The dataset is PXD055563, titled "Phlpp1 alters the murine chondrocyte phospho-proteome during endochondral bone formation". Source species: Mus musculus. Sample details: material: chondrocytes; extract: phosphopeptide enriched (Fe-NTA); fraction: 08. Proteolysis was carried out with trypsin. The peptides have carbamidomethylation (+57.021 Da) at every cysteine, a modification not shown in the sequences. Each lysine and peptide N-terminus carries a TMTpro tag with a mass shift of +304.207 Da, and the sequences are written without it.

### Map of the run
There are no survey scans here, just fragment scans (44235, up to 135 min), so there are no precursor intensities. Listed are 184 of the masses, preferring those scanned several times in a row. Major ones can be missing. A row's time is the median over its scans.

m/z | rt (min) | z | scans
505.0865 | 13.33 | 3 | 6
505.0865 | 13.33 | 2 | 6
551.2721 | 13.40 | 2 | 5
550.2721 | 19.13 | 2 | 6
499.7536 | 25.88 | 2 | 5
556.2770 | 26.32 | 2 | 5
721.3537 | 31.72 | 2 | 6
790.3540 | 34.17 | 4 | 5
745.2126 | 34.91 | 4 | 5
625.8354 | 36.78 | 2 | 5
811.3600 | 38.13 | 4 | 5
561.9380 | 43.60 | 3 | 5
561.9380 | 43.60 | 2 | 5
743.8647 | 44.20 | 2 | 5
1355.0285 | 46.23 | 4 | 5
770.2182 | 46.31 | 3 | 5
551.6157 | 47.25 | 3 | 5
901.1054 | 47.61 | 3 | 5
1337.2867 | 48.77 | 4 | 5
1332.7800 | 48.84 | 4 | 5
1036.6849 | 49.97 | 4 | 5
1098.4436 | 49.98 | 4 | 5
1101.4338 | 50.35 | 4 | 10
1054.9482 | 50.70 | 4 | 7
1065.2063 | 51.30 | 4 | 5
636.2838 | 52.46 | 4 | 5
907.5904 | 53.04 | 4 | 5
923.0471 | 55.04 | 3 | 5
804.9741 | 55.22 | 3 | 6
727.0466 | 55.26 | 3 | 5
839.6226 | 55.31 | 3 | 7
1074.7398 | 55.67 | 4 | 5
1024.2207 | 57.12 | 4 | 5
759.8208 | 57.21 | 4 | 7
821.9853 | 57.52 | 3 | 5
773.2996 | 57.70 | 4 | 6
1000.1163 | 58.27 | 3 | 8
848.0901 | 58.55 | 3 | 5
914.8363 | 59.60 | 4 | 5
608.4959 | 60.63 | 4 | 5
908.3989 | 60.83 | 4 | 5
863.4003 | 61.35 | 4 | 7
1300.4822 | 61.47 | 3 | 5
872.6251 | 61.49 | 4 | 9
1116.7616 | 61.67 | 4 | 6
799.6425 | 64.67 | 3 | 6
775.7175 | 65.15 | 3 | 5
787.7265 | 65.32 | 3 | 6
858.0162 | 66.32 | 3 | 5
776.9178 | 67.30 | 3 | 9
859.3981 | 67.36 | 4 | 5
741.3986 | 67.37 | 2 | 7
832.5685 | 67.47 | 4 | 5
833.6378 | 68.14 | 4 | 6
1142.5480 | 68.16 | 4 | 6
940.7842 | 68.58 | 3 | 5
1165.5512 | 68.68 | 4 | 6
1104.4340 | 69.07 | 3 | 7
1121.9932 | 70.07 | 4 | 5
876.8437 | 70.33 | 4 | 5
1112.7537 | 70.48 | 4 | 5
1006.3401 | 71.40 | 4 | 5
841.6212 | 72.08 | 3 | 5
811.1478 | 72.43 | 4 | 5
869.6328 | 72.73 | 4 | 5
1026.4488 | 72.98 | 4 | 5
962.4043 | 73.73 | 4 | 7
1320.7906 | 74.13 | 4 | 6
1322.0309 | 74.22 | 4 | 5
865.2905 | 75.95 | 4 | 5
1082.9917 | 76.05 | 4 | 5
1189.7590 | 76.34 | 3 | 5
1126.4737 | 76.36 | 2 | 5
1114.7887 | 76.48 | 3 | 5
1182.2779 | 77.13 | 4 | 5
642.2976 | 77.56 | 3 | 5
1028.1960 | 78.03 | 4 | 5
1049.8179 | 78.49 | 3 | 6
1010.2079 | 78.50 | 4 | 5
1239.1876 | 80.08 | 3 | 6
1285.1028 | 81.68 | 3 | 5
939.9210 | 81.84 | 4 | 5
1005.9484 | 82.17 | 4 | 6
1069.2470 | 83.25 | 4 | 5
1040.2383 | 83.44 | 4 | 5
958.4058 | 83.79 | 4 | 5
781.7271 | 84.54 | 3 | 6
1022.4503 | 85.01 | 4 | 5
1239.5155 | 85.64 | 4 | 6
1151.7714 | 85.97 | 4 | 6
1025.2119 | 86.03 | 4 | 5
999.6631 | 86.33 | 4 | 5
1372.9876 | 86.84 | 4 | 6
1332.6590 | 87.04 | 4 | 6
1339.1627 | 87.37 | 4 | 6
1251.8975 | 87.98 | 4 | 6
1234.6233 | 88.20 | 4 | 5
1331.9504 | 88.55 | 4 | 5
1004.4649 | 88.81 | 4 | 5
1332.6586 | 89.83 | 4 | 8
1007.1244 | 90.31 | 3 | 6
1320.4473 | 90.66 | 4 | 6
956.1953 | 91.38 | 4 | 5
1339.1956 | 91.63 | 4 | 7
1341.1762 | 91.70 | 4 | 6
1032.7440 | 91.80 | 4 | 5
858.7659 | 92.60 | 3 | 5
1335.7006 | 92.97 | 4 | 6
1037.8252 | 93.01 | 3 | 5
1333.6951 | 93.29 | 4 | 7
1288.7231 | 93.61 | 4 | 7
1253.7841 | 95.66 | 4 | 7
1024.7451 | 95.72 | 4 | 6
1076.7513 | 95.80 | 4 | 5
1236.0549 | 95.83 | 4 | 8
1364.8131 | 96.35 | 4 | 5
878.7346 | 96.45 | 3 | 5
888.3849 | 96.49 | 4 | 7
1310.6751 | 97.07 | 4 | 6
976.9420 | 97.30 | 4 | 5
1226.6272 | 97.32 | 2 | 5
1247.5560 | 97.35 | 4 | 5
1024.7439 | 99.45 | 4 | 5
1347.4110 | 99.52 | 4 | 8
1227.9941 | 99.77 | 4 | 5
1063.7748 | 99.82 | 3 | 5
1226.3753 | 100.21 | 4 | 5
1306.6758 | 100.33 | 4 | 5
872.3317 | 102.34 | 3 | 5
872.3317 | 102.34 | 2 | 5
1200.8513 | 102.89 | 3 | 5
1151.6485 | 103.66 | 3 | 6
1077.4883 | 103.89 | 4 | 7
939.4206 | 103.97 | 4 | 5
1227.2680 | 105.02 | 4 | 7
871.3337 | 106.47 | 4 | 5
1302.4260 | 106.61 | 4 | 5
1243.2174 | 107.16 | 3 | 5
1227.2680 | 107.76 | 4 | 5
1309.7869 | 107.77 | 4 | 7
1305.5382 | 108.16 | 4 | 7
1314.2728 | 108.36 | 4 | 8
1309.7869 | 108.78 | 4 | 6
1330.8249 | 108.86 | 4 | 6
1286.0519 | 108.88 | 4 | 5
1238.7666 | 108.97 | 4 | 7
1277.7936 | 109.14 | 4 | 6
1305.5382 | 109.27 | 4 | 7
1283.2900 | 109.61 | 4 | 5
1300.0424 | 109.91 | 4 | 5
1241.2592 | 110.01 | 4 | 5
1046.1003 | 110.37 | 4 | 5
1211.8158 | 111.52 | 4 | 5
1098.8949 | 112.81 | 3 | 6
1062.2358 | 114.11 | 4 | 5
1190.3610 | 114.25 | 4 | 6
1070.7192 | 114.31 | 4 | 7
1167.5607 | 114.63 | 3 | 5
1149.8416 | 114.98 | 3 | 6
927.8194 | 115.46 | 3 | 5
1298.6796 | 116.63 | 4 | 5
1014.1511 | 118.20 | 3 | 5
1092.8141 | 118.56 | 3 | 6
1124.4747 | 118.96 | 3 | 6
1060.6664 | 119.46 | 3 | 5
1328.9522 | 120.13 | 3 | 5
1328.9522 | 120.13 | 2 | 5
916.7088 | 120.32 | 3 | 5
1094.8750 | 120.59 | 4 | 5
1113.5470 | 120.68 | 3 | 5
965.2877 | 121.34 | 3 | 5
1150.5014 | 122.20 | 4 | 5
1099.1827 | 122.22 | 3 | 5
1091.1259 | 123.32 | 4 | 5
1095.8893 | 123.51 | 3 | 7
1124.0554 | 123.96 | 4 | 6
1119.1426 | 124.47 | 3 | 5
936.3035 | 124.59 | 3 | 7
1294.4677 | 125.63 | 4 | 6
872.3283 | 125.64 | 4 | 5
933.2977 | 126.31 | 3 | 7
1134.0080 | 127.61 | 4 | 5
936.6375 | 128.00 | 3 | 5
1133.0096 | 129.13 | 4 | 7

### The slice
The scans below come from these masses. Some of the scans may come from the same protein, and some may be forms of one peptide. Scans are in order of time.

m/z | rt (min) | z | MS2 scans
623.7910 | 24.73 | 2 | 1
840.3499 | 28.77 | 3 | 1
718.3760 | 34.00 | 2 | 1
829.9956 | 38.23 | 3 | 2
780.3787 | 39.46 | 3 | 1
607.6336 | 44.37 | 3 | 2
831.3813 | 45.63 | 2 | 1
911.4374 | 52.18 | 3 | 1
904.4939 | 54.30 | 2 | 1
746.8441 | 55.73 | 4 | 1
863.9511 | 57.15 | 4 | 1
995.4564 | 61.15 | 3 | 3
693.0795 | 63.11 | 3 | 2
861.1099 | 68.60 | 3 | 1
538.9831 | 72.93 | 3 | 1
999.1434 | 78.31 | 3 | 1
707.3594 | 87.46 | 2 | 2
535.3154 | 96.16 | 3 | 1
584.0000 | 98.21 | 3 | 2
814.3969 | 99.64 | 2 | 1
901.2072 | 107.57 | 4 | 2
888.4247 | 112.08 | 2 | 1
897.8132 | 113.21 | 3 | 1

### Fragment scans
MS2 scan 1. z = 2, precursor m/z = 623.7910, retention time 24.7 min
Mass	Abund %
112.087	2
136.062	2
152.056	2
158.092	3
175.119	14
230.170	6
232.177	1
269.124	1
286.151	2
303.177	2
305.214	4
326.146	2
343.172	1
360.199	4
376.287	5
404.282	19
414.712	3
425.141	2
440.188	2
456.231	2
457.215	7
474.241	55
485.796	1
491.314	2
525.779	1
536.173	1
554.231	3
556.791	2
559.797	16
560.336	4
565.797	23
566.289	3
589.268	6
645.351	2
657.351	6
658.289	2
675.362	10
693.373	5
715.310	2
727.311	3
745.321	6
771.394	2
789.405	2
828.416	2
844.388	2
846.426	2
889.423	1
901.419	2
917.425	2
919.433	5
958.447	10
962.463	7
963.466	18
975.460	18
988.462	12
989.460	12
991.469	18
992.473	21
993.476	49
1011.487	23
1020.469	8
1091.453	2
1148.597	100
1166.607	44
Fragment annotation:
* 175.119 = y1
* 303.177 = y2
* 360.199 = y3
* 474.241 = y4
* 589.268 = y5
* 404.282 = b1
* 491.314 = b2
* 158.092 = y1-NH3
* 286.151 = y2-NH3
* 343.172 = y3-NH3
* 456.231 = y4-H2O
* 457.215 = y4-NH3
* 658.289 = y6-H3PO4
* 745.321 = y7-H3PO4
* 560.336 = b3-H3PO4
* 675.362 = b4-H3PO4
* 789.405 = b5-H3PO4
* 846.426 = b6-H3PO4
* 376.287 = a1
* 112.087 = imm R-NH3
* 305.214 = whole tag
Candidates:
1. VSS(+79.97)DNGQR: 0.99
Source protein: Phosphatidylcholine:ceramide cholinephosphotransferase 1 (Sgms1, Q8VCQ6)

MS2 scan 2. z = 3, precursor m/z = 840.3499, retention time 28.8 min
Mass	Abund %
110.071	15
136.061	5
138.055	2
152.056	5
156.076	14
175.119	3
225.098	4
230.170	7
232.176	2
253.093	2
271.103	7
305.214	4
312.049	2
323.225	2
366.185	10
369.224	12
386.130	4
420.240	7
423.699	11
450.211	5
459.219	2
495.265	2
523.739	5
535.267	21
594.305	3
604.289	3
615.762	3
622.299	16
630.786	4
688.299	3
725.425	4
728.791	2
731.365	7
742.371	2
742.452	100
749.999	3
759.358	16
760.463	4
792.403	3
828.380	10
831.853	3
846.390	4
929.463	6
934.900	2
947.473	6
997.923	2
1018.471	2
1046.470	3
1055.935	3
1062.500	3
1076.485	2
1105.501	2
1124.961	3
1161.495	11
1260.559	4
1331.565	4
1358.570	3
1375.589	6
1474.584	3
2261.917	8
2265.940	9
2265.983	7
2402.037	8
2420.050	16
Fragment annotation:
* 156.076 = y1
* 271.103 = y2
* 386.130 = y3
* 947.473 = y5
* 1062.500 = y6
* 420.240 = b1
* 535.267 = b2
* 622.299 = b3
* 759.358 = b4
* 846.390 = b5
* 423.699 = b5++
* 459.219 = b6++
* 1046.470 = b7
* 523.739 = b7++
* 1161.495 = b8
* 1124.961 = b14++
* 253.093 = y2-H2O
* 929.463 = y5-H2O
* 1260.559 = y8-H3PO4
* 630.786 = y8-H3PO4++
* 1375.589 = y9-H3PO4
* 688.299 = y9-H3PO4++
* 831.853 = y12-H3PO4++
* 604.289 = b3-H2O
* 828.380 = b5-H2O
* 450.211 = b6-H2O++
* 615.762 = b9-H3PO4++
* 1474.584 = b11-H3PO4
* 1018.471 = b13-H3PO4++
* 2265.983 = b15-H3PO4
* 594.305 = a3
* 731.365 = a4
* 225.098 = int(SH)
* 792.403 = int(DEKD)
* 110.071 = imm H
* 305.214 = whole tag
Candidates:
1. DDSHSAEDS(+79.97)EDEKDDH: 0.99
Source protein: Nuclear ubiquitous casein and cyclin-dependent kinase substrate 1 (Nucks1, Q80XU3)

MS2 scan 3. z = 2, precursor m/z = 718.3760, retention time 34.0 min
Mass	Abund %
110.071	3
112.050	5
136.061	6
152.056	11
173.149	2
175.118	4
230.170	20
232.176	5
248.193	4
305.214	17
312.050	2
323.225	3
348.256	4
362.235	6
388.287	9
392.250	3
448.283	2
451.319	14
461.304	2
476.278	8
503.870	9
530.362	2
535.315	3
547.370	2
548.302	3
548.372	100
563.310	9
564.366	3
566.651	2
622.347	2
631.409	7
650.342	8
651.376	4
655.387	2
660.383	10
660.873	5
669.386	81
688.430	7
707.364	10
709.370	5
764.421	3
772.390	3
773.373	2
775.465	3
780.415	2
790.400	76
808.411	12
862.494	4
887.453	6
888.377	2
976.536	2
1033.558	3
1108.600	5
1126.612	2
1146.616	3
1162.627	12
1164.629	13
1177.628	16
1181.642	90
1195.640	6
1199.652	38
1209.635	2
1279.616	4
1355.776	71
Fragment annotation:
* 451.319 = y1
* 548.372 = y2
* 362.235 = b1
* 476.278 = b2
* 563.310 = b3
* 650.342 = b4
* 707.364 = b5
* 888.377 = b6
* 530.362 = y2-H2O
* 631.409 = y3-H3PO4
* 688.430 = y4-H3PO4
* 775.465 = y5-H3PO4
* 862.494 = y6-H3PO4
* 976.536 = y7-H3PO4
* 790.400 = b6-H3PO4
* 887.453 = b7-H3PO4
* 448.283 = a2
* 535.315 = a3
* 622.347 = a4
* 669.386 = parent-H3PO4++
* 709.370 = parent-H2O++
* 305.214 = whole tag
Candidates:
1. GNSSGT(+79.97)PK: 0.99
Source protein: Mitogen-activated protein kinase kinase kinase 11 (Map3k11, Q80XI6)

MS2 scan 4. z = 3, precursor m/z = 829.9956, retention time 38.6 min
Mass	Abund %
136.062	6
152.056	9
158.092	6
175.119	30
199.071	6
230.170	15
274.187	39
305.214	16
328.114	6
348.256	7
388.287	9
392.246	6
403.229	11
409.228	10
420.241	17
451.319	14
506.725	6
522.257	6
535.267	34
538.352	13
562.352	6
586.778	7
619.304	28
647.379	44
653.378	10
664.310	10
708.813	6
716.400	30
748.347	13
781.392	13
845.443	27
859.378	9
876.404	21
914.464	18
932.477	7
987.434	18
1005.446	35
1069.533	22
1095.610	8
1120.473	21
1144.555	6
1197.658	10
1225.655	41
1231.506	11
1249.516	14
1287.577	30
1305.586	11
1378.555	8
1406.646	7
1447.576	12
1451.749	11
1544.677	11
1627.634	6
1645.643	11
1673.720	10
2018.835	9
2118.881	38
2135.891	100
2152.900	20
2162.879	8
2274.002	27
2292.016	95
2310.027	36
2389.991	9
Fragment annotation:
* 175.119 = y1
* 274.187 = y2
* 403.229 = y3
* 619.304 = y5
* 748.347 = y6
* 876.404 = y7
* 1005.446 = y8
* 1120.473 = y9
* 1249.516 = y10
* 1378.555 = y11
* 647.379 = b3
* 158.092 = y1-NH3
* 859.378 = y7-NH3
* 987.434 = y8-H2O
* 1231.506 = y10-H2O
* 1447.576 = y12-H3PO4
* 716.400 = b4-H3PO4
* 845.443 = b5-H3PO4
* 506.725 = b6-H3PO4++
* 305.214 = whole tag
Candidates:
1. RADS(+79.97)ES(+79.97)EEDEQESEEVR: 0.99
Source protein: Splicing factor C9orf78 homolog (Q3TQI7)

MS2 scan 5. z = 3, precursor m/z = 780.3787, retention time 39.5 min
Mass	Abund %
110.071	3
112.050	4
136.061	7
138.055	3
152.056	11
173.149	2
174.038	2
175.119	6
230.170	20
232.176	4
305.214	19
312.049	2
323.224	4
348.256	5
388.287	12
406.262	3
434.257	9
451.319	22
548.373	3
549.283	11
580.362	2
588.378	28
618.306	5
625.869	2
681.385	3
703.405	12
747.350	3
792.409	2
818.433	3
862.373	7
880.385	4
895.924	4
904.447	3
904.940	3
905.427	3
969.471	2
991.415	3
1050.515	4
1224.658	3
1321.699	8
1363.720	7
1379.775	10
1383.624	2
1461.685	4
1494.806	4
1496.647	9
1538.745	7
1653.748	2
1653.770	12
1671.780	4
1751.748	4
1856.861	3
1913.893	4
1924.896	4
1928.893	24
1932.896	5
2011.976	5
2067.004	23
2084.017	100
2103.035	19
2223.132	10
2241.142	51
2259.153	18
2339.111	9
Fragment annotation:
* 451.319 = y1
* 588.378 = y2
* 703.405 = y3
* 818.433 = y4
* 625.869 = y5++
* 1379.775 = y6
* 1494.806 = y7
* 895.924 = y9++
* 434.257 = b1
* 549.283 = b2
* 1751.748 = b9
* 681.385 = y6-H2O++
* 904.447 = y10-H3PO4++
* 618.306 = b3-H3PO4
* 747.350 = b4-H3PO4
* 862.373 = b5-H3PO4
* 991.415 = b6-H3PO4
* 1538.745 = b8-H3PO4
* 1653.770 = b9-H3PO4
* 406.262 = a1
* 2339.111 = parent
* 792.409 = int(DEKD)
* 110.071 = imm H
* 305.214 = whole tag
Candidates:
1. EDS(+79.97)EDEKDDHK: 0.99
Source protein: Nuclear ubiquitous casein and cyclin-dependent kinase substrate 1 (Nucks1, Q80XU3)

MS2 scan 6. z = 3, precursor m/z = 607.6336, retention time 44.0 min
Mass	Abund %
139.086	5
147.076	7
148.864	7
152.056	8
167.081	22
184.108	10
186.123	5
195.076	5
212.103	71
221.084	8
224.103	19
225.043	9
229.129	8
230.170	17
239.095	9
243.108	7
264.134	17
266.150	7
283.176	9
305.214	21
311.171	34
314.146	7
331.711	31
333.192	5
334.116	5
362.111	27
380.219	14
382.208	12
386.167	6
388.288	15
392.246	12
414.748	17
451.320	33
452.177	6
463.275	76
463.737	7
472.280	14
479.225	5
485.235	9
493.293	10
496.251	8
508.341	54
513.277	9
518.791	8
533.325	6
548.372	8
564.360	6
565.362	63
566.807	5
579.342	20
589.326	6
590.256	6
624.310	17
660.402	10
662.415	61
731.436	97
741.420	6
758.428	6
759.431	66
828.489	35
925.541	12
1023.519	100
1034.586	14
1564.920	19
Fragment annotation: nothing assigned
Candidates: unidentified

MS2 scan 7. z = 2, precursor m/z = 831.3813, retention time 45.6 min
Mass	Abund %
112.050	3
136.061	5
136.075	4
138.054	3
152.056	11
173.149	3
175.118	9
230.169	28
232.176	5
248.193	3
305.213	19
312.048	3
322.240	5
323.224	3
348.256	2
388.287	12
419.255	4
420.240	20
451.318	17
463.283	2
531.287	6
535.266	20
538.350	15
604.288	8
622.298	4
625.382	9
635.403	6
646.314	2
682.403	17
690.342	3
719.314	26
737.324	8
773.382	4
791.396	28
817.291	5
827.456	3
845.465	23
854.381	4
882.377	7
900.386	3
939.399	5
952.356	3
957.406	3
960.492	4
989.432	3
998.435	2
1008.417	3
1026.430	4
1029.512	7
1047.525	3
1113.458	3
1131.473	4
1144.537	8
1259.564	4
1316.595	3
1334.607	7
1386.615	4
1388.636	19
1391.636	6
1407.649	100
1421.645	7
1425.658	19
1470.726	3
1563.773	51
Fragment annotation:
* 451.318 = y1
* 538.350 = y2
* 625.382 = y3
* 682.403 = y4
* 845.465 = y5
* 960.492 = y6
* 420.240 = b1
* 535.266 = b2
* 817.291 = b4
* 827.456 = y5-H2O
* 1029.512 = y7-H3PO4
* 1144.537 = y8-H3PO4
* 604.288 = b3-H3PO4
* 719.314 = b4-H3PO4
* 882.377 = b5-H3PO4
* 939.399 = b6-H3PO4
* 1026.430 = b7-H3PO4
* 1113.458 = b8-H3PO4
* 136.075 = imm Y
* 305.213 = whole tag
Candidates:
1. DDS(+79.97)DYGSSK: 0.99
Source protein: Nuclear ubiquitous casein and cyclin-dependent kinase substrate 1 (Nucks1, Q80XU3)

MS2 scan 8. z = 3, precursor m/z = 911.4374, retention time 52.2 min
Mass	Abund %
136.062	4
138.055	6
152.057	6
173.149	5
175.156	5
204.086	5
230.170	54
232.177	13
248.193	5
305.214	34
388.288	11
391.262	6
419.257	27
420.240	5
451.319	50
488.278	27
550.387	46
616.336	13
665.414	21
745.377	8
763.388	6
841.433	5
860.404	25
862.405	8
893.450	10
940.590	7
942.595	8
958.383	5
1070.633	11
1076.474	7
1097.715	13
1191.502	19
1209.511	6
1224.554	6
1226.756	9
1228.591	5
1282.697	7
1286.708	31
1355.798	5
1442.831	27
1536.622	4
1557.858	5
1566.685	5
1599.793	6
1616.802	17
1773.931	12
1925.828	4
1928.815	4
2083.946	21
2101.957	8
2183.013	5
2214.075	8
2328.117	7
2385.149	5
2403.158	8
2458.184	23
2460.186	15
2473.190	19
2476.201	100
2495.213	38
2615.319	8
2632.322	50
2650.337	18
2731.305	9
Fragment annotation:
* 451.319 = y1
* 550.387 = y2
* 665.414 = y3
* 1097.715 = y4
* 1226.756 = y5
* 1355.798 = y6
* 1442.831 = y7
* 1557.858 = y8
* 1773.931 = y10
* 419.257 = b1
* 958.383 = b5
* 488.278 = b2-H3PO4
* 616.336 = b3-H3PO4
* 745.377 = b4-H3PO4
* 860.404 = b5-H3PO4
* 1076.474 = b7-H3PO4
* 1191.502 = b8-H3PO4
* 1536.622 = b11-H3PO4
* 2083.946 = b13-H3PO4
* 2183.013 = b14-H3PO4
* 391.262 = a1
* 2731.305 = parent
* 305.214 = whole tag
Candidates:
1. NS(+79.97)QEDSEDSEEKDVK as its M+1 isotope: 0.90
Source protein: Nuclear ubiquitous casein and cyclin-dependent kinase substrate 1 (Nucks1, Q80XU3)

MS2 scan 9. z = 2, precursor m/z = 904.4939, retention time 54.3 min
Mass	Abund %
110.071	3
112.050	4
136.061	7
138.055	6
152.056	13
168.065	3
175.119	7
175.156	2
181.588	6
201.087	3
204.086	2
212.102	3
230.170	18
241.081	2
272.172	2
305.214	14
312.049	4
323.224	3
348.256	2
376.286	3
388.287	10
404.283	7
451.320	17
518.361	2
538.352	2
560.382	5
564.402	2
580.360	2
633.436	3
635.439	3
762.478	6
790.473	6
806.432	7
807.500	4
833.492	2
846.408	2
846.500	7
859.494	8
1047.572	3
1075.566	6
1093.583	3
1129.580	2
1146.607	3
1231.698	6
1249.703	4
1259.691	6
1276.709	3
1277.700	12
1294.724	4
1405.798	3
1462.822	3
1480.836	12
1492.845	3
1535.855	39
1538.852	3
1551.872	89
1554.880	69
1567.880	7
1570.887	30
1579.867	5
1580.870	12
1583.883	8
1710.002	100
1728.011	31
Fragment annotation:
* 451.320 = y1
* 564.402 = y2
* 635.439 = y3
* 404.283 = b1
* 560.382 = b2
* 790.473 = b4
* 859.494 = b5-H3PO4
* 1075.566 = b7-H3PO4
* 1146.607 = b8-H3PO4
* 1259.691 = b9-H3PO4
* 376.286 = a1
* 633.436 = a3
* 762.478 = a4
* 305.214 = whole tag
Candidates:
1. VRTES(+79.97)SEALK: 0.45
2. VRTESS(+79.97)EALK: 0.40
The peaks do not settle the modification site.
Source protein: Microtubule-associated protein 1A (Map1a, Q9QYR6)

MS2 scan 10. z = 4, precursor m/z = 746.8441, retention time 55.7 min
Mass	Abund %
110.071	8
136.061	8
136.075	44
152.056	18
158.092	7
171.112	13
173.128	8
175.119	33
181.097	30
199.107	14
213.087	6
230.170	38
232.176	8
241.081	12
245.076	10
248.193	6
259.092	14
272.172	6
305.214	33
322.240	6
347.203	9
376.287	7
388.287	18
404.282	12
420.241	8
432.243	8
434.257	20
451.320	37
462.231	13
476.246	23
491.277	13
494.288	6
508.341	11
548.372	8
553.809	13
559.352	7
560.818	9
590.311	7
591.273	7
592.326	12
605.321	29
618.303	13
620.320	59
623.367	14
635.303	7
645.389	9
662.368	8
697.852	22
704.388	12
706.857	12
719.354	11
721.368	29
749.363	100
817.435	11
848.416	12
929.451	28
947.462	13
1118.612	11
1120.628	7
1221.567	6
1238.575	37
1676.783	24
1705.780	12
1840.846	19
Fragment annotation:
* 175.119 = y1
* 347.203 = y3
* 476.246 = y4
* 591.273 = y5
* 1120.628 = y7
* 560.818 = y7++
* 434.257 = b1
* 491.277 = b2
* 620.320 = b3
* 749.363 = b4
* 947.462 = b6
* 158.092 = y1-NH3
* 1840.846 = y13-H3PO4
* 929.451 = b6-H2O
* 592.326 = a3
* 721.368 = a4
* 645.389 = int(PKD)
* 136.075 = imm Y
* 305.214 = whole tag
Candidates:
1. EGEEPTVYS(+79.97)DDEEPKDETAR: 0.75
2. EGEEPTVY(+79.97)SDDEEPKDETAR: 0.20
The peaks do not settle the modification site.
Source protein: Membrane-associated progesterone receptor component 1 (Pgrmc1, O55022)

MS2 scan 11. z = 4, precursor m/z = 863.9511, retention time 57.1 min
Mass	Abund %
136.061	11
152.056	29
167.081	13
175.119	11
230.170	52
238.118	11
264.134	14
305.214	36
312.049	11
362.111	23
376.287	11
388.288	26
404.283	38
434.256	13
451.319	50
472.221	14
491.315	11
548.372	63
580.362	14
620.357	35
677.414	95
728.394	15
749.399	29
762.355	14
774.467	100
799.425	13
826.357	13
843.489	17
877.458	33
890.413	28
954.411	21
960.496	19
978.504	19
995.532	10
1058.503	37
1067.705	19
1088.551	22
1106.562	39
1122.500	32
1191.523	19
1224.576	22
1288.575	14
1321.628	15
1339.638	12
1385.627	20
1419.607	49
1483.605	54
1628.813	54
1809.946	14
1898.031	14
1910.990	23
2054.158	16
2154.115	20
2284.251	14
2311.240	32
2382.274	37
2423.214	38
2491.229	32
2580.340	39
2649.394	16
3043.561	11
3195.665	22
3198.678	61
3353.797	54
Fragment annotation:
* 451.319 = y1
* 580.362 = y2
* 677.414 = y3
* 774.467 = y4
* 434.256 = b1
* 2054.158 = b10
* 843.489 = y5-H3PO4
* 305.214 = whole tag
Candidates:
1. EKTPSPKEEDEEAES(+79.97)PPEK: 0.80
2. EKTPS(+79.97)PKEEDEEAESPPEK: 0.05
The peaks do not settle the modification site.
Source protein: Nuclear ubiquitous casein and cyclin-dependent kinase substrate 1 (Nucks1, Q80XU3)

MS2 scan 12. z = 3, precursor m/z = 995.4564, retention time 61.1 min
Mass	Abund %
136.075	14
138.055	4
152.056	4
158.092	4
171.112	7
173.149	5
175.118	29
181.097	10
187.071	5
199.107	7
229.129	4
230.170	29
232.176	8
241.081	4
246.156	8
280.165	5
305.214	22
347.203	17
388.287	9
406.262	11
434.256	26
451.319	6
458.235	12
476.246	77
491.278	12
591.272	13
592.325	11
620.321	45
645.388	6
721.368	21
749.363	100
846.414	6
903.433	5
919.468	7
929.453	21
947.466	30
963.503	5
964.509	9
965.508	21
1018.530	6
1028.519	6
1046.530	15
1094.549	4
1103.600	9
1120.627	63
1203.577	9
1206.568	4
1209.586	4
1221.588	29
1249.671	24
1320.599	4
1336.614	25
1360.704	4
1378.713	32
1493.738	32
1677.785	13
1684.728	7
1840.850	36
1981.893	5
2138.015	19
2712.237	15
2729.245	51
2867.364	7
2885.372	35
Fragment annotation:
* 175.118 = y1
* 246.156 = y2
* 347.203 = y3
* 476.246 = y4
* 591.272 = y5
* 1120.627 = y7
* 1249.671 = y8
* 1378.713 = y9
* 1493.738 = y10
* 434.256 = b1
* 491.278 = b2
* 620.321 = b3
* 749.363 = b4
* 846.414 = b5
* 947.466 = b6
* 1046.530 = b7
* 1209.586 = b8
* 158.092 = y1-NH3
* 229.129 = y2-NH3
* 458.235 = y4-H2O
* 1103.600 = y7-NH3
* 1360.704 = y9-H2O
* 1677.785 = y12-H3PO4
* 1840.850 = y13-H3PO4
* 2138.015 = y16-H3PO4
* 929.453 = b6-H2O
* 1028.519 = b7-H2O
* 406.262 = a1
* 592.325 = a3
* 721.368 = a4
* 919.468 = a6
* 1018.530 = a7
* 171.112 = int(PT-CO)
* 181.097 = int(PT-H2O)
* 187.071 = int(GE)
* 199.107 = int(PT)
* 645.388 = int(PKD)
* 136.075 = imm Y
* 305.214 = whole tag
Candidates:
1. EGEEPTVYS(+79.97)DDEEPKDETAR: 0.99
Source protein: Membrane-associated progesterone receptor component 1 (Pgrmc1, O55022)

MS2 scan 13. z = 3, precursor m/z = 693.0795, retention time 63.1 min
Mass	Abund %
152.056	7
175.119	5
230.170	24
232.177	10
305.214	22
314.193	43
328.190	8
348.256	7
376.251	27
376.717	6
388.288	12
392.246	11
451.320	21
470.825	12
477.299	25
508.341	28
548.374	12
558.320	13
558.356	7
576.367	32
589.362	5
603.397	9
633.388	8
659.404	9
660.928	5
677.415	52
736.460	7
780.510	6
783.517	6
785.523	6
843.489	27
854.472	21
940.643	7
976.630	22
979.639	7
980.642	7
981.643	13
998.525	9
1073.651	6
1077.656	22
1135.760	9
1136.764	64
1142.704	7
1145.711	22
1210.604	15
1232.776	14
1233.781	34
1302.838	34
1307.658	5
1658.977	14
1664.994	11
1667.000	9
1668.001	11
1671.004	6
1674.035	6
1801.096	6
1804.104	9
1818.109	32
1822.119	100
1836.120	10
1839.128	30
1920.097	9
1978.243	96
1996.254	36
Fragment annotation:
* 451.320 = y1
* 508.341 = y2
* 940.643 = y3
* 470.825 = y3++
* 1136.764 = y5
* 376.251 = b1
* 477.299 = b2
* 576.367 = b3
* 677.415 = b4
* 603.397 = y6-H3PO4++
* 1302.838 = y7-H3PO4
* 558.356 = b3-H2O
* 659.404 = b4-H2O
* 843.489 = b6-H3PO4
* 736.460 = b9-H3PO4++
* 348.256 = a1
* 548.374 = a3
* 305.214 = whole tag
Candidates:
1. ATVTPS(+79.97)PVKGK: 0.99
Source protein: Nuclear ubiquitous casein and cyclin-dependent kinase substrate 1 (Nucks1, Q80XU3)

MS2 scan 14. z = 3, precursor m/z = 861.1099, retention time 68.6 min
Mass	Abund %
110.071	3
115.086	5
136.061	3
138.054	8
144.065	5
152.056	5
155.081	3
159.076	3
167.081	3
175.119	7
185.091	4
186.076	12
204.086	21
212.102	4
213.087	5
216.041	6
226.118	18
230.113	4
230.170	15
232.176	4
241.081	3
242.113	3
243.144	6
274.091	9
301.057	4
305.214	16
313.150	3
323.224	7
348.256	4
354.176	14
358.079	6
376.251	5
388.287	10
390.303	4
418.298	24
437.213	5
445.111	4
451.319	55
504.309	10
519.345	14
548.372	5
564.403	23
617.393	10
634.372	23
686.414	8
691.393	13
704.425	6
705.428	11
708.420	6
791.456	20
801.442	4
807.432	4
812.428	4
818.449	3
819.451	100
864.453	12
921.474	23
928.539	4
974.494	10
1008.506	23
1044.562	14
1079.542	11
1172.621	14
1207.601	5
Fragment annotation:
* 451.319 = y1
* 564.403 = y2
* 807.432 = y3
* 864.453 = y4
* 921.474 = y5
* 1008.506 = y6
* 1079.542 = y7
* 1207.601 = y9
* 418.298 = b1
* 519.345 = b2
* 634.372 = b3
* 691.393 = b4
* 819.451 = b5
* 1044.562 = b7
* 1172.621 = b8
* 801.442 = b5-H2O
* 390.303 = a1
* 791.456 = a5
* 159.076 = int(TG)
* 212.102 = int(QT-H2O)
* 226.118 = int(QP)
* 230.113 = int(QT)
* 301.057 = int(GY(+79.97))
* 354.176 = int(QPQ)
* 358.079 = int(GGY(+79.97))
* 445.111 = int(SGGY(+79.97))
* 216.041 = imm Y(ph)
* 305.214 = whole tag
Candidates:
1. ITN(+0.98)GQPQQTTGAASGGY(+79.97)IK: 0.90
Source protein: Synaptosomal-associated protein 23 (Snap23, O09044)

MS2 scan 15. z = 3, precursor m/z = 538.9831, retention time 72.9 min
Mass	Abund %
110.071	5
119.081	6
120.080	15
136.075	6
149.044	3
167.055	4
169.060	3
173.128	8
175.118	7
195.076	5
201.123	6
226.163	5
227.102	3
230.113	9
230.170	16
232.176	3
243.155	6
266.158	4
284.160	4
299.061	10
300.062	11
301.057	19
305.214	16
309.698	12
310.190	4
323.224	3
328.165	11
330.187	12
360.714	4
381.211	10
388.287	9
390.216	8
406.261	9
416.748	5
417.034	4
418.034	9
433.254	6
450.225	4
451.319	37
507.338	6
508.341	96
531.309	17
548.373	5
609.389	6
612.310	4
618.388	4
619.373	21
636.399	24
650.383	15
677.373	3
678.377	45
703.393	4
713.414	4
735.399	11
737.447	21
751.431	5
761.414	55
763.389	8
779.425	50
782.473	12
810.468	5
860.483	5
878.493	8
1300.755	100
Fragment annotation:
* 451.319 = y1
* 226.163 = y1++
* 508.341 = y2
* 636.399 = y3
* 737.447 = y4
* 531.309 = b2
* 678.377 = b3
* 779.425 = b4
* 878.493 = b5
* 618.388 = y3-H2O
* 619.373 = y3-NH3
* 310.190 = y3-NH3++
* 360.714 = y4-NH3++
* 761.414 = b4-H2O
* 860.483 = b5-H2O
* 406.261 = a1
* 650.383 = a3
* 751.431 = a4
* 173.128 = int(TV-CO)
* 201.123 = int(TV)
* 230.113 = int(TQ)
* 120.080 = imm F
* 305.214 = whole tag
Candidates:
1. EPFTVTQGK: 0.99
Source protein: Protein DEK (Dek, Q7TNV0)

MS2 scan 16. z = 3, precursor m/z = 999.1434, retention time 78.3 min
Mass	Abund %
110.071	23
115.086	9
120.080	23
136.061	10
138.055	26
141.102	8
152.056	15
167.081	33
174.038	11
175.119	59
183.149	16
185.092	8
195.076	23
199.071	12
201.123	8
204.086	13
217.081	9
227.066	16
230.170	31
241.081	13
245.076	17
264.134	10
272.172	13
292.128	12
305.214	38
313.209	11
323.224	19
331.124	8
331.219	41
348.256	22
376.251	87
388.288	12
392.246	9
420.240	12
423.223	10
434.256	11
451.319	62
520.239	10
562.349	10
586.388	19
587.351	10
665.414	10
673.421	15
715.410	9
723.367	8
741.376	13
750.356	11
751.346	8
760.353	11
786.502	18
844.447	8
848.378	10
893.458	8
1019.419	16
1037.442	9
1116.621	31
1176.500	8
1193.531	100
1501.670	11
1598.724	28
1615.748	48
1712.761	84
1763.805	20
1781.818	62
Fragment annotation:
* 175.119 = y1
* 331.219 = y2
* 760.353 = y6
* 1193.531 = y11
* 1615.748 = y15
* 376.251 = b1
* 586.388 = b3
* 673.421 = b4
* 786.502 = b5
* 1116.621 = b8
* 313.209 = y2-H2O
* 1176.500 = y11-NH3
* 1501.670 = y14-NH3
* 1598.724 = y15-NH3
* 1781.818 = y17-H3PO4
* 348.256 = a1
* 201.123 = int(IS)
* 331.124 = int(SQD)
* 423.223 = int(PPLN(+0.98))
* 305.214 = whole tag
Candidates:
1. APISLSQDPS(+79.97)PPLN(+0.98)GSTTSCGPDRR: 0.90
Source protein: Microtubule-associated protein 1A (Map1a, Q9QYR6)

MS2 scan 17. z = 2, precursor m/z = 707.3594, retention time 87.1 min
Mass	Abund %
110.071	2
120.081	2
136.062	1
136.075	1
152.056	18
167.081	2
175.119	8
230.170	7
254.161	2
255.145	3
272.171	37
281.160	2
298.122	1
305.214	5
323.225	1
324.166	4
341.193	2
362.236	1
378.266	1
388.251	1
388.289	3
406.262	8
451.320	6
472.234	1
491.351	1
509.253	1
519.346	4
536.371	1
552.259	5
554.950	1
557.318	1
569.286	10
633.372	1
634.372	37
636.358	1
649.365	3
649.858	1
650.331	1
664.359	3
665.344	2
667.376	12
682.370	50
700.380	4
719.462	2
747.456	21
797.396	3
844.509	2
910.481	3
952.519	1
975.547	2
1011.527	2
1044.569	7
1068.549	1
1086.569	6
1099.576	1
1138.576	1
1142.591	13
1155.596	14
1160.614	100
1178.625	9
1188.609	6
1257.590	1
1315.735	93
Fragment annotation:
* 175.119 = y1
* 272.171 = y2
* 406.262 = b1
* 519.346 = b2
* 634.372 = b3
* 747.456 = b4
* 844.509 = b5
* 975.547 = b6
* 254.161 = y2-H2O
* 255.145 = y2-NH3
* 341.193 = y3-H3PO4
* 472.234 = y4-H3PO4
* 569.286 = y5-H3PO4
* 682.370 = y6-H3PO4
* 797.396 = y7-H3PO4
* 910.481 = y8-H3PO4
* 1044.569 = b7-H3PO4
* 378.266 = a1
* 491.351 = a2
* 719.462 = a4
* 305.214 = whole tag
Candidates:
1. TIDLPMS(+79.97)PR: 0.99
Source protein: Signal transducer and activator of transcription 3 (Stat3, P42227)

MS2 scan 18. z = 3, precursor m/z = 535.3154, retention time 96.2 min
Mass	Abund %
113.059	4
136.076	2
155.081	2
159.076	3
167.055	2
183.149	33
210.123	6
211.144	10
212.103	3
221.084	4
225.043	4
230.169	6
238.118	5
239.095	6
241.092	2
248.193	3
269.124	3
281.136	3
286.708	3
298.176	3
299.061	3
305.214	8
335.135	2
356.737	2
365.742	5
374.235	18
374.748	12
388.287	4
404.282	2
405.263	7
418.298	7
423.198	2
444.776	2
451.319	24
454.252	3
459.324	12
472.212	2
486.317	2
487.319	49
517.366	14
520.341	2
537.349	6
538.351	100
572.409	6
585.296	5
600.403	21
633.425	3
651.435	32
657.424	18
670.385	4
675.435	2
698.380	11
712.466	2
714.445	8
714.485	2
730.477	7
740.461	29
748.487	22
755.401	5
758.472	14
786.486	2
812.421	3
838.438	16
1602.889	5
Fragment annotation:
* 451.319 = y1
* 538.351 = y2
* 651.435 = y3
* 748.487 = y4
* 374.748 = y4++
* 472.212 = b1
* 585.296 = b2
* 698.380 = b3
* 755.401 = b4
* 520.341 = y2-H2O
* 633.425 = y3-H2O
* 730.477 = y4-H2O
* 365.742 = y4-H2O++
* 444.776 = y6-H2O++
* 487.319 = b2-H3PO4
* 600.403 = b3-H3PO4
* 657.424 = b4-H3PO4
* 758.472 = b5-H3PO4
* 838.438 = b5-H2O
* 670.385 = a3
* 159.076 = int(GT)
* 183.149 = int(PL-CO)
* 211.144 = int(PL)
* 298.176 = int(PLS)
* 305.214 = whole tag
Candidates:
1. S(+79.97)ILGTPLSK: 0.99
Source protein: Myotubularin-related protein 10 (Mtmr10, Q7TPM9)

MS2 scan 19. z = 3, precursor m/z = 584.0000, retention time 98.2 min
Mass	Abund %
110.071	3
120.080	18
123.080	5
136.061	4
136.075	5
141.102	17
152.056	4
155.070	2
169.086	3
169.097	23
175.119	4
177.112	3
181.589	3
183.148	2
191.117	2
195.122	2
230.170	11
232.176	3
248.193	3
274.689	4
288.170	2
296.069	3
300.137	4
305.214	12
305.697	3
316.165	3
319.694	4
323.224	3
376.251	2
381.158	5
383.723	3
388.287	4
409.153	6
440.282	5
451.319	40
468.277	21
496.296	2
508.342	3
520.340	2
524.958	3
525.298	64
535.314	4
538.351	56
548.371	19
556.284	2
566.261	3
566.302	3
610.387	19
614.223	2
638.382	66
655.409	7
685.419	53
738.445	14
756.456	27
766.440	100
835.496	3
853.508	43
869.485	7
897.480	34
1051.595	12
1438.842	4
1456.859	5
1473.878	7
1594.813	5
Fragment annotation:
* 451.319 = y1
* 538.351 = y2
* 685.419 = y3
* 756.456 = y4
* 853.508 = y5
* 468.277 = b1
* 525.298 = b2
* 638.382 = b3
* 766.440 = b4
* 897.480 = b5
* 520.340 = y2-H2O
* 738.445 = y4-H2O
* 835.496 = y5-H2O
* 440.282 = a1
* 610.387 = a3
* 869.485 = a5
* 141.102 = int(PA-CO)
* 169.097 = int(PA)
* 300.137 = int(MPA)
* 316.165 = int(PAF)
* 120.080 = imm F
* 136.075 = imm Y
* 305.214 = whole tag
Candidates:
1. YGIQMPAFSK: 0.99
Source protein: Ras GTPase-activating-like protein IQGAP1 (Iqgap1, Q9JKF1) (or a close relative)

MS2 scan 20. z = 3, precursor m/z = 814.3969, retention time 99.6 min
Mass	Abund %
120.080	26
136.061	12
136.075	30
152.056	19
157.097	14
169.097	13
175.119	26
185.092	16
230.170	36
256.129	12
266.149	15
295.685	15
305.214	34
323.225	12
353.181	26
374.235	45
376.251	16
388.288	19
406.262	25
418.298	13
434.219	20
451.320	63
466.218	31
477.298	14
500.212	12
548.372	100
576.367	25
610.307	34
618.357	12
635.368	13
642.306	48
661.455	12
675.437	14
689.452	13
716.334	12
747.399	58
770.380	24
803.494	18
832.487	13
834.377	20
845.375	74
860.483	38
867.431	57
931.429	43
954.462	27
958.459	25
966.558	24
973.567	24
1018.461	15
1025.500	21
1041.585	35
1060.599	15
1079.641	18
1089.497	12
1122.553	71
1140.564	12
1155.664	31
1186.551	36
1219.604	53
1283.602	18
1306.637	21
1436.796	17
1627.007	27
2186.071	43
Fragment annotation:
* 175.119 = y1
* 834.377 = y7
* 931.429 = y8
* 466.218 = y8++
* 1018.461 = y9
* 1089.497 = y10
* 1186.551 = y11
* 1283.602 = y12
* 642.306 = y12++
* 716.334 = b3
* 845.375 = b4
* 958.459 = b5
* 770.380 = y7-CH4SO
* 867.431 = y8-CH4SO
* 434.219 = y8-CH4SO++
* 954.462 = y9-CH4SO
* 1025.500 = y10-CH4SO
* 1122.553 = y11-CH4SO
* 1219.604 = y12-CH4SO
* 610.307 = y12-CH4SO++
* 1306.637 = y13-CH4SO
* 618.357 = b3-H3PO4
* 747.399 = b4-H3PO4
* 860.483 = b5-H3PO4
* 973.567 = b6-H3PO4
* 1060.599 = b7-H3PO4
* 1140.564 = b7-H2O
* 256.129 = int(PAS)
* 266.149 = int(PPA)
* 353.181 = int(SPPA)
* 120.080 = imm F
* 305.214 = whole tag
Candidates:
1. S(+79.97)PFEIISPPASPPEM(+15.99)TGQR: 0.99
Source protein: Microtubule-associated protein 1A (Map1a, Q9QYR6)

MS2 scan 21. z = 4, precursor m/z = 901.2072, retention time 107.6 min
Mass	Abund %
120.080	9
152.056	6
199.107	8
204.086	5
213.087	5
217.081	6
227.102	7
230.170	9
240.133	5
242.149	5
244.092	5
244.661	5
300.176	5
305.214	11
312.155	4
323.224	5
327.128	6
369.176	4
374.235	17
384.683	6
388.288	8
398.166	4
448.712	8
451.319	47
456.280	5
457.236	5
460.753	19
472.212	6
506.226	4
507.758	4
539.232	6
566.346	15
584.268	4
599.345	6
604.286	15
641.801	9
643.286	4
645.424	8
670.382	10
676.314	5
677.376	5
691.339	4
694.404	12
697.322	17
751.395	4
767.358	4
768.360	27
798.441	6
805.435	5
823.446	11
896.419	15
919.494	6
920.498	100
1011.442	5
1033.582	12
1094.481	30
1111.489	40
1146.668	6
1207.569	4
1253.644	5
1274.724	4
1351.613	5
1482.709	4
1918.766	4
Fragment annotation:
* 451.319 = y1
* 566.346 = y2
* 694.404 = y3
* 823.446 = y4
* 920.498 = y5
* 460.753 = y5++
* 1033.582 = y6
* 1146.668 = y7
* 1274.724 = y8
* 472.212 = b1
* 697.322 = b3
* 768.360 = b4
* 896.419 = b5
* 1011.442 = b6
* 1482.709 = b11
* 677.376 = y3-NH3
* 805.435 = y4-H2O
* 599.345 = b3-H3PO4
* 670.382 = b4-H3PO4
* 798.441 = b5-H3PO4
* 1094.481 = b7-H2O
* 1207.569 = b8-H2O
* 1351.613 = b10-H2O
* 199.107 = int(PE-CO)
* 217.081 = int(DT)
* 227.102 = int(PE)
* 242.149 = int(IQ)
* 244.092 = int(QD)
* 456.280 = int(TIQL)
* 305.214 = whole tag
Candidates:
1. S(+79.97)PQAQDTLGSLAGGQTGCTIQLLPEQDK: 0.99
Source protein: Microtubule-associated protein 1A (Map1a, Q9QYR6)

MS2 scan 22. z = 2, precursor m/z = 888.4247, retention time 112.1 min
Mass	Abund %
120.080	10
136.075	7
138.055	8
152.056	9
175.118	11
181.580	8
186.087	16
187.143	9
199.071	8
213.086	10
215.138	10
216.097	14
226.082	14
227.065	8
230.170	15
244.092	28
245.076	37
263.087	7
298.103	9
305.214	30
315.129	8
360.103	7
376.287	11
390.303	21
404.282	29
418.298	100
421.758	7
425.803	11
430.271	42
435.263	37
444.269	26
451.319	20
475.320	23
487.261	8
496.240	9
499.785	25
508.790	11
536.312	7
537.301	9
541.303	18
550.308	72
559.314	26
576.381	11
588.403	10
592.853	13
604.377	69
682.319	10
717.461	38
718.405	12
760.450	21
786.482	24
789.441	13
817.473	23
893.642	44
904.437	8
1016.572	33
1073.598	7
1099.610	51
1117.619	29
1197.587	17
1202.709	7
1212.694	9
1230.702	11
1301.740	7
Fragment annotation:
* 263.087 = y2
* 418.298 = b1
* 604.377 = b2
* 717.461 = b3
* 245.076 = y2-H2O
* 360.103 = y3-NH3
* 786.482 = b4-H3PO4
* 1016.572 = b6-H3PO4
* 1117.619 = b7-H3PO4
* 1197.587 = b7-H2O
* 1230.702 = b8-H3PO4
* 1301.740 = b9-H3PO4
* 390.303 = a1
* 576.381 = a2
* 315.129 = int(ANE)
* 305.214 = whole tag
Candidates:
1. IWLS(+79.97)TETLANED: 0.80
2. IWLST(+79.97)ETLANED: 0.20
The peaks do not settle the modification site.
Source protein: Myotubularin-related protein 10 (Mtmr10, Q7TPM9)

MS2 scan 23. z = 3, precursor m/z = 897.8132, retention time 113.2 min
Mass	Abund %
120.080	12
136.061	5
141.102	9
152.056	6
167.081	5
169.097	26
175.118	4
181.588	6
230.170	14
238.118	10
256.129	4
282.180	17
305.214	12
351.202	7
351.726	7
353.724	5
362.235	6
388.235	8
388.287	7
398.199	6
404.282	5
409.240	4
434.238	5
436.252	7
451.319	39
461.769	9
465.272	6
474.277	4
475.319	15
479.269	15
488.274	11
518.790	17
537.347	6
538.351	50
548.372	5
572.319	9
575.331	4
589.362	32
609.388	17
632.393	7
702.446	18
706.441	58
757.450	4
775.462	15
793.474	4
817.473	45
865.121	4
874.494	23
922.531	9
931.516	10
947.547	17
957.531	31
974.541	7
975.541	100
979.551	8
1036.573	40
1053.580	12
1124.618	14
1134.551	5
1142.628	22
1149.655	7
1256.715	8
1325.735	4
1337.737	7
Fragment annotation:
* 451.319 = y1
* 538.351 = y2
* 609.388 = y3
* 706.441 = y4
* 353.724 = y4++
* 1134.551 = y8
* 362.235 = b1
* 475.319 = b2
* 589.362 = b3
* 702.446 = b4
* 817.473 = b5
* 874.494 = b6
* 975.541 = b7
* 1256.715 = b10
* 775.462 = y5-H3PO4
* 388.235 = y5-H3PO4++
* 922.531 = y6-H3PO4
* 461.769 = y6-H3PO4++
* 979.551 = y7-H3PO4
* 1036.573 = y8-H3PO4
* 518.790 = y8-H3PO4++
* 1149.655 = y9-H3PO4
* 575.331 = y9-H3PO4++
* 1337.737 = y11-H3PO4
* 957.531 = b7-H2O
* 1325.735 = b11-H2O
* 947.547 = a7
* 141.102 = int(PA-CO)
* 169.097 = int(PA)
* 238.118 = int(GTP-H2O)
* 256.129 = int(GTP)
* 282.180 = int(PAL)
* 120.080 = imm F
* 305.214 = whole tag
Candidates:
1. GLNLDGTPALSTLGGFS(+79.97)PASK: 0.99
Source protein: Cyclin-L1 (Ccnl1, Q52KE7)

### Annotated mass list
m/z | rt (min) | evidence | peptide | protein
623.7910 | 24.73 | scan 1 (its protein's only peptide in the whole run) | VSS(+79.97)DNGQR | Sgms1 (rests on one peptide)
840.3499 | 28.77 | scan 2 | DDSHSAEDS(+79.97)EDEKDDH | Nucks1
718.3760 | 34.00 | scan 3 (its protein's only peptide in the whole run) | GNSSGT(+79.97)PK | Map3k11 (rests on one peptide)
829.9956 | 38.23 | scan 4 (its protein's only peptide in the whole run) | RADS(+79.97)ES(+79.97)EEDEQESEEVR | Splicing factor C9orf78 homolog (Q3TQI7) (rests on one peptide)
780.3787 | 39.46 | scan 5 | EDS(+79.97)EDEKDDHK | Nucks1
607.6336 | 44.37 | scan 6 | no label | -
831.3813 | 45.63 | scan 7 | DDS(+79.97)DYGSSK | Nucks1
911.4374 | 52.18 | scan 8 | NS(+79.97)QEDSEDSEEKDVK as its M+1 isotope | Nucks1
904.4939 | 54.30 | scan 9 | VRTES(+79.97)SEALK (site uncertain) | Map1a
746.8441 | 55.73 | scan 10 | EGEEPTVYS(+79.97)DDEEPKDETAR (site uncertain) | Pgrmc1
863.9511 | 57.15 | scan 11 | EKTPSPKEEDEEAES(+79.97)PPEK (site uncertain) | Nucks1
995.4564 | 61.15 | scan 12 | EGEEPTVYS(+79.97)DDEEPKDETAR | Pgrmc1
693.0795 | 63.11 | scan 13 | ATVTPS(+79.97)PVKGK | Nucks1
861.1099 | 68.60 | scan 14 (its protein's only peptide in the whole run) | ITN(+0.98)GQPQQTTGAASGGY(+79.97)IK | Snap23 (rests on one peptide)
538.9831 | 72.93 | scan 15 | EPFTVTQGK | Dek
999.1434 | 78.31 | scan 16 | APISLSQDPS(+79.97)PPLN(+0.98)GSTTSCGPDRR | Map1a
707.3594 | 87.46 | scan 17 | TIDLPMS(+79.97)PR | Stat3
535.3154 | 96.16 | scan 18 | S(+79.97)ILGTPLSK | Mtmr10
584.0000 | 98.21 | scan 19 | YGIQMPAFSK | Iqgap1 (or a close relative)
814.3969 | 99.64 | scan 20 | S(+79.97)PFEIISPPASPPEM(+15.99)TGQR | Map1a
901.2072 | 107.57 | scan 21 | S(+79.97)PQAQDTLGSLAGGQTGCTIQLLPEQDK | Map1a
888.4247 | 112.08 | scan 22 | IWLS(+79.97)TETLANED (site uncertain) | Mtmr10
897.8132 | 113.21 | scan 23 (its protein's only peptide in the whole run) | GLNLDGTPALSTLGGFS(+79.97)PASK | Ccnl1 (rests on one peptide)

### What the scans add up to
- Scans 2, 5, 7, 8, 11 and 13: 6 peptides of Nuclear ubiquitous casein and cyclin-dependent kinase substrate 1 (Nucks1, Q80XU3). These scans cover residues 53-67, 71-87, 142-150, 176-186 and 200-218 of its 234 residues.
- Scans 9, 16, 20 and 21: 4 peptides of Microtubule-associated protein 1A (Map1a, Q9QYR6). These scans cover residues 380-389, 1062-1089, 1762-1780 and 2039-2063 of its 2776 residues.
- Scans 18 and 22: 2 peptides of Myotubularin-related protein 10 (Mtmr10, Q7TPM9). These scans cover residues 745-753 and 760-771 of its 771 residues.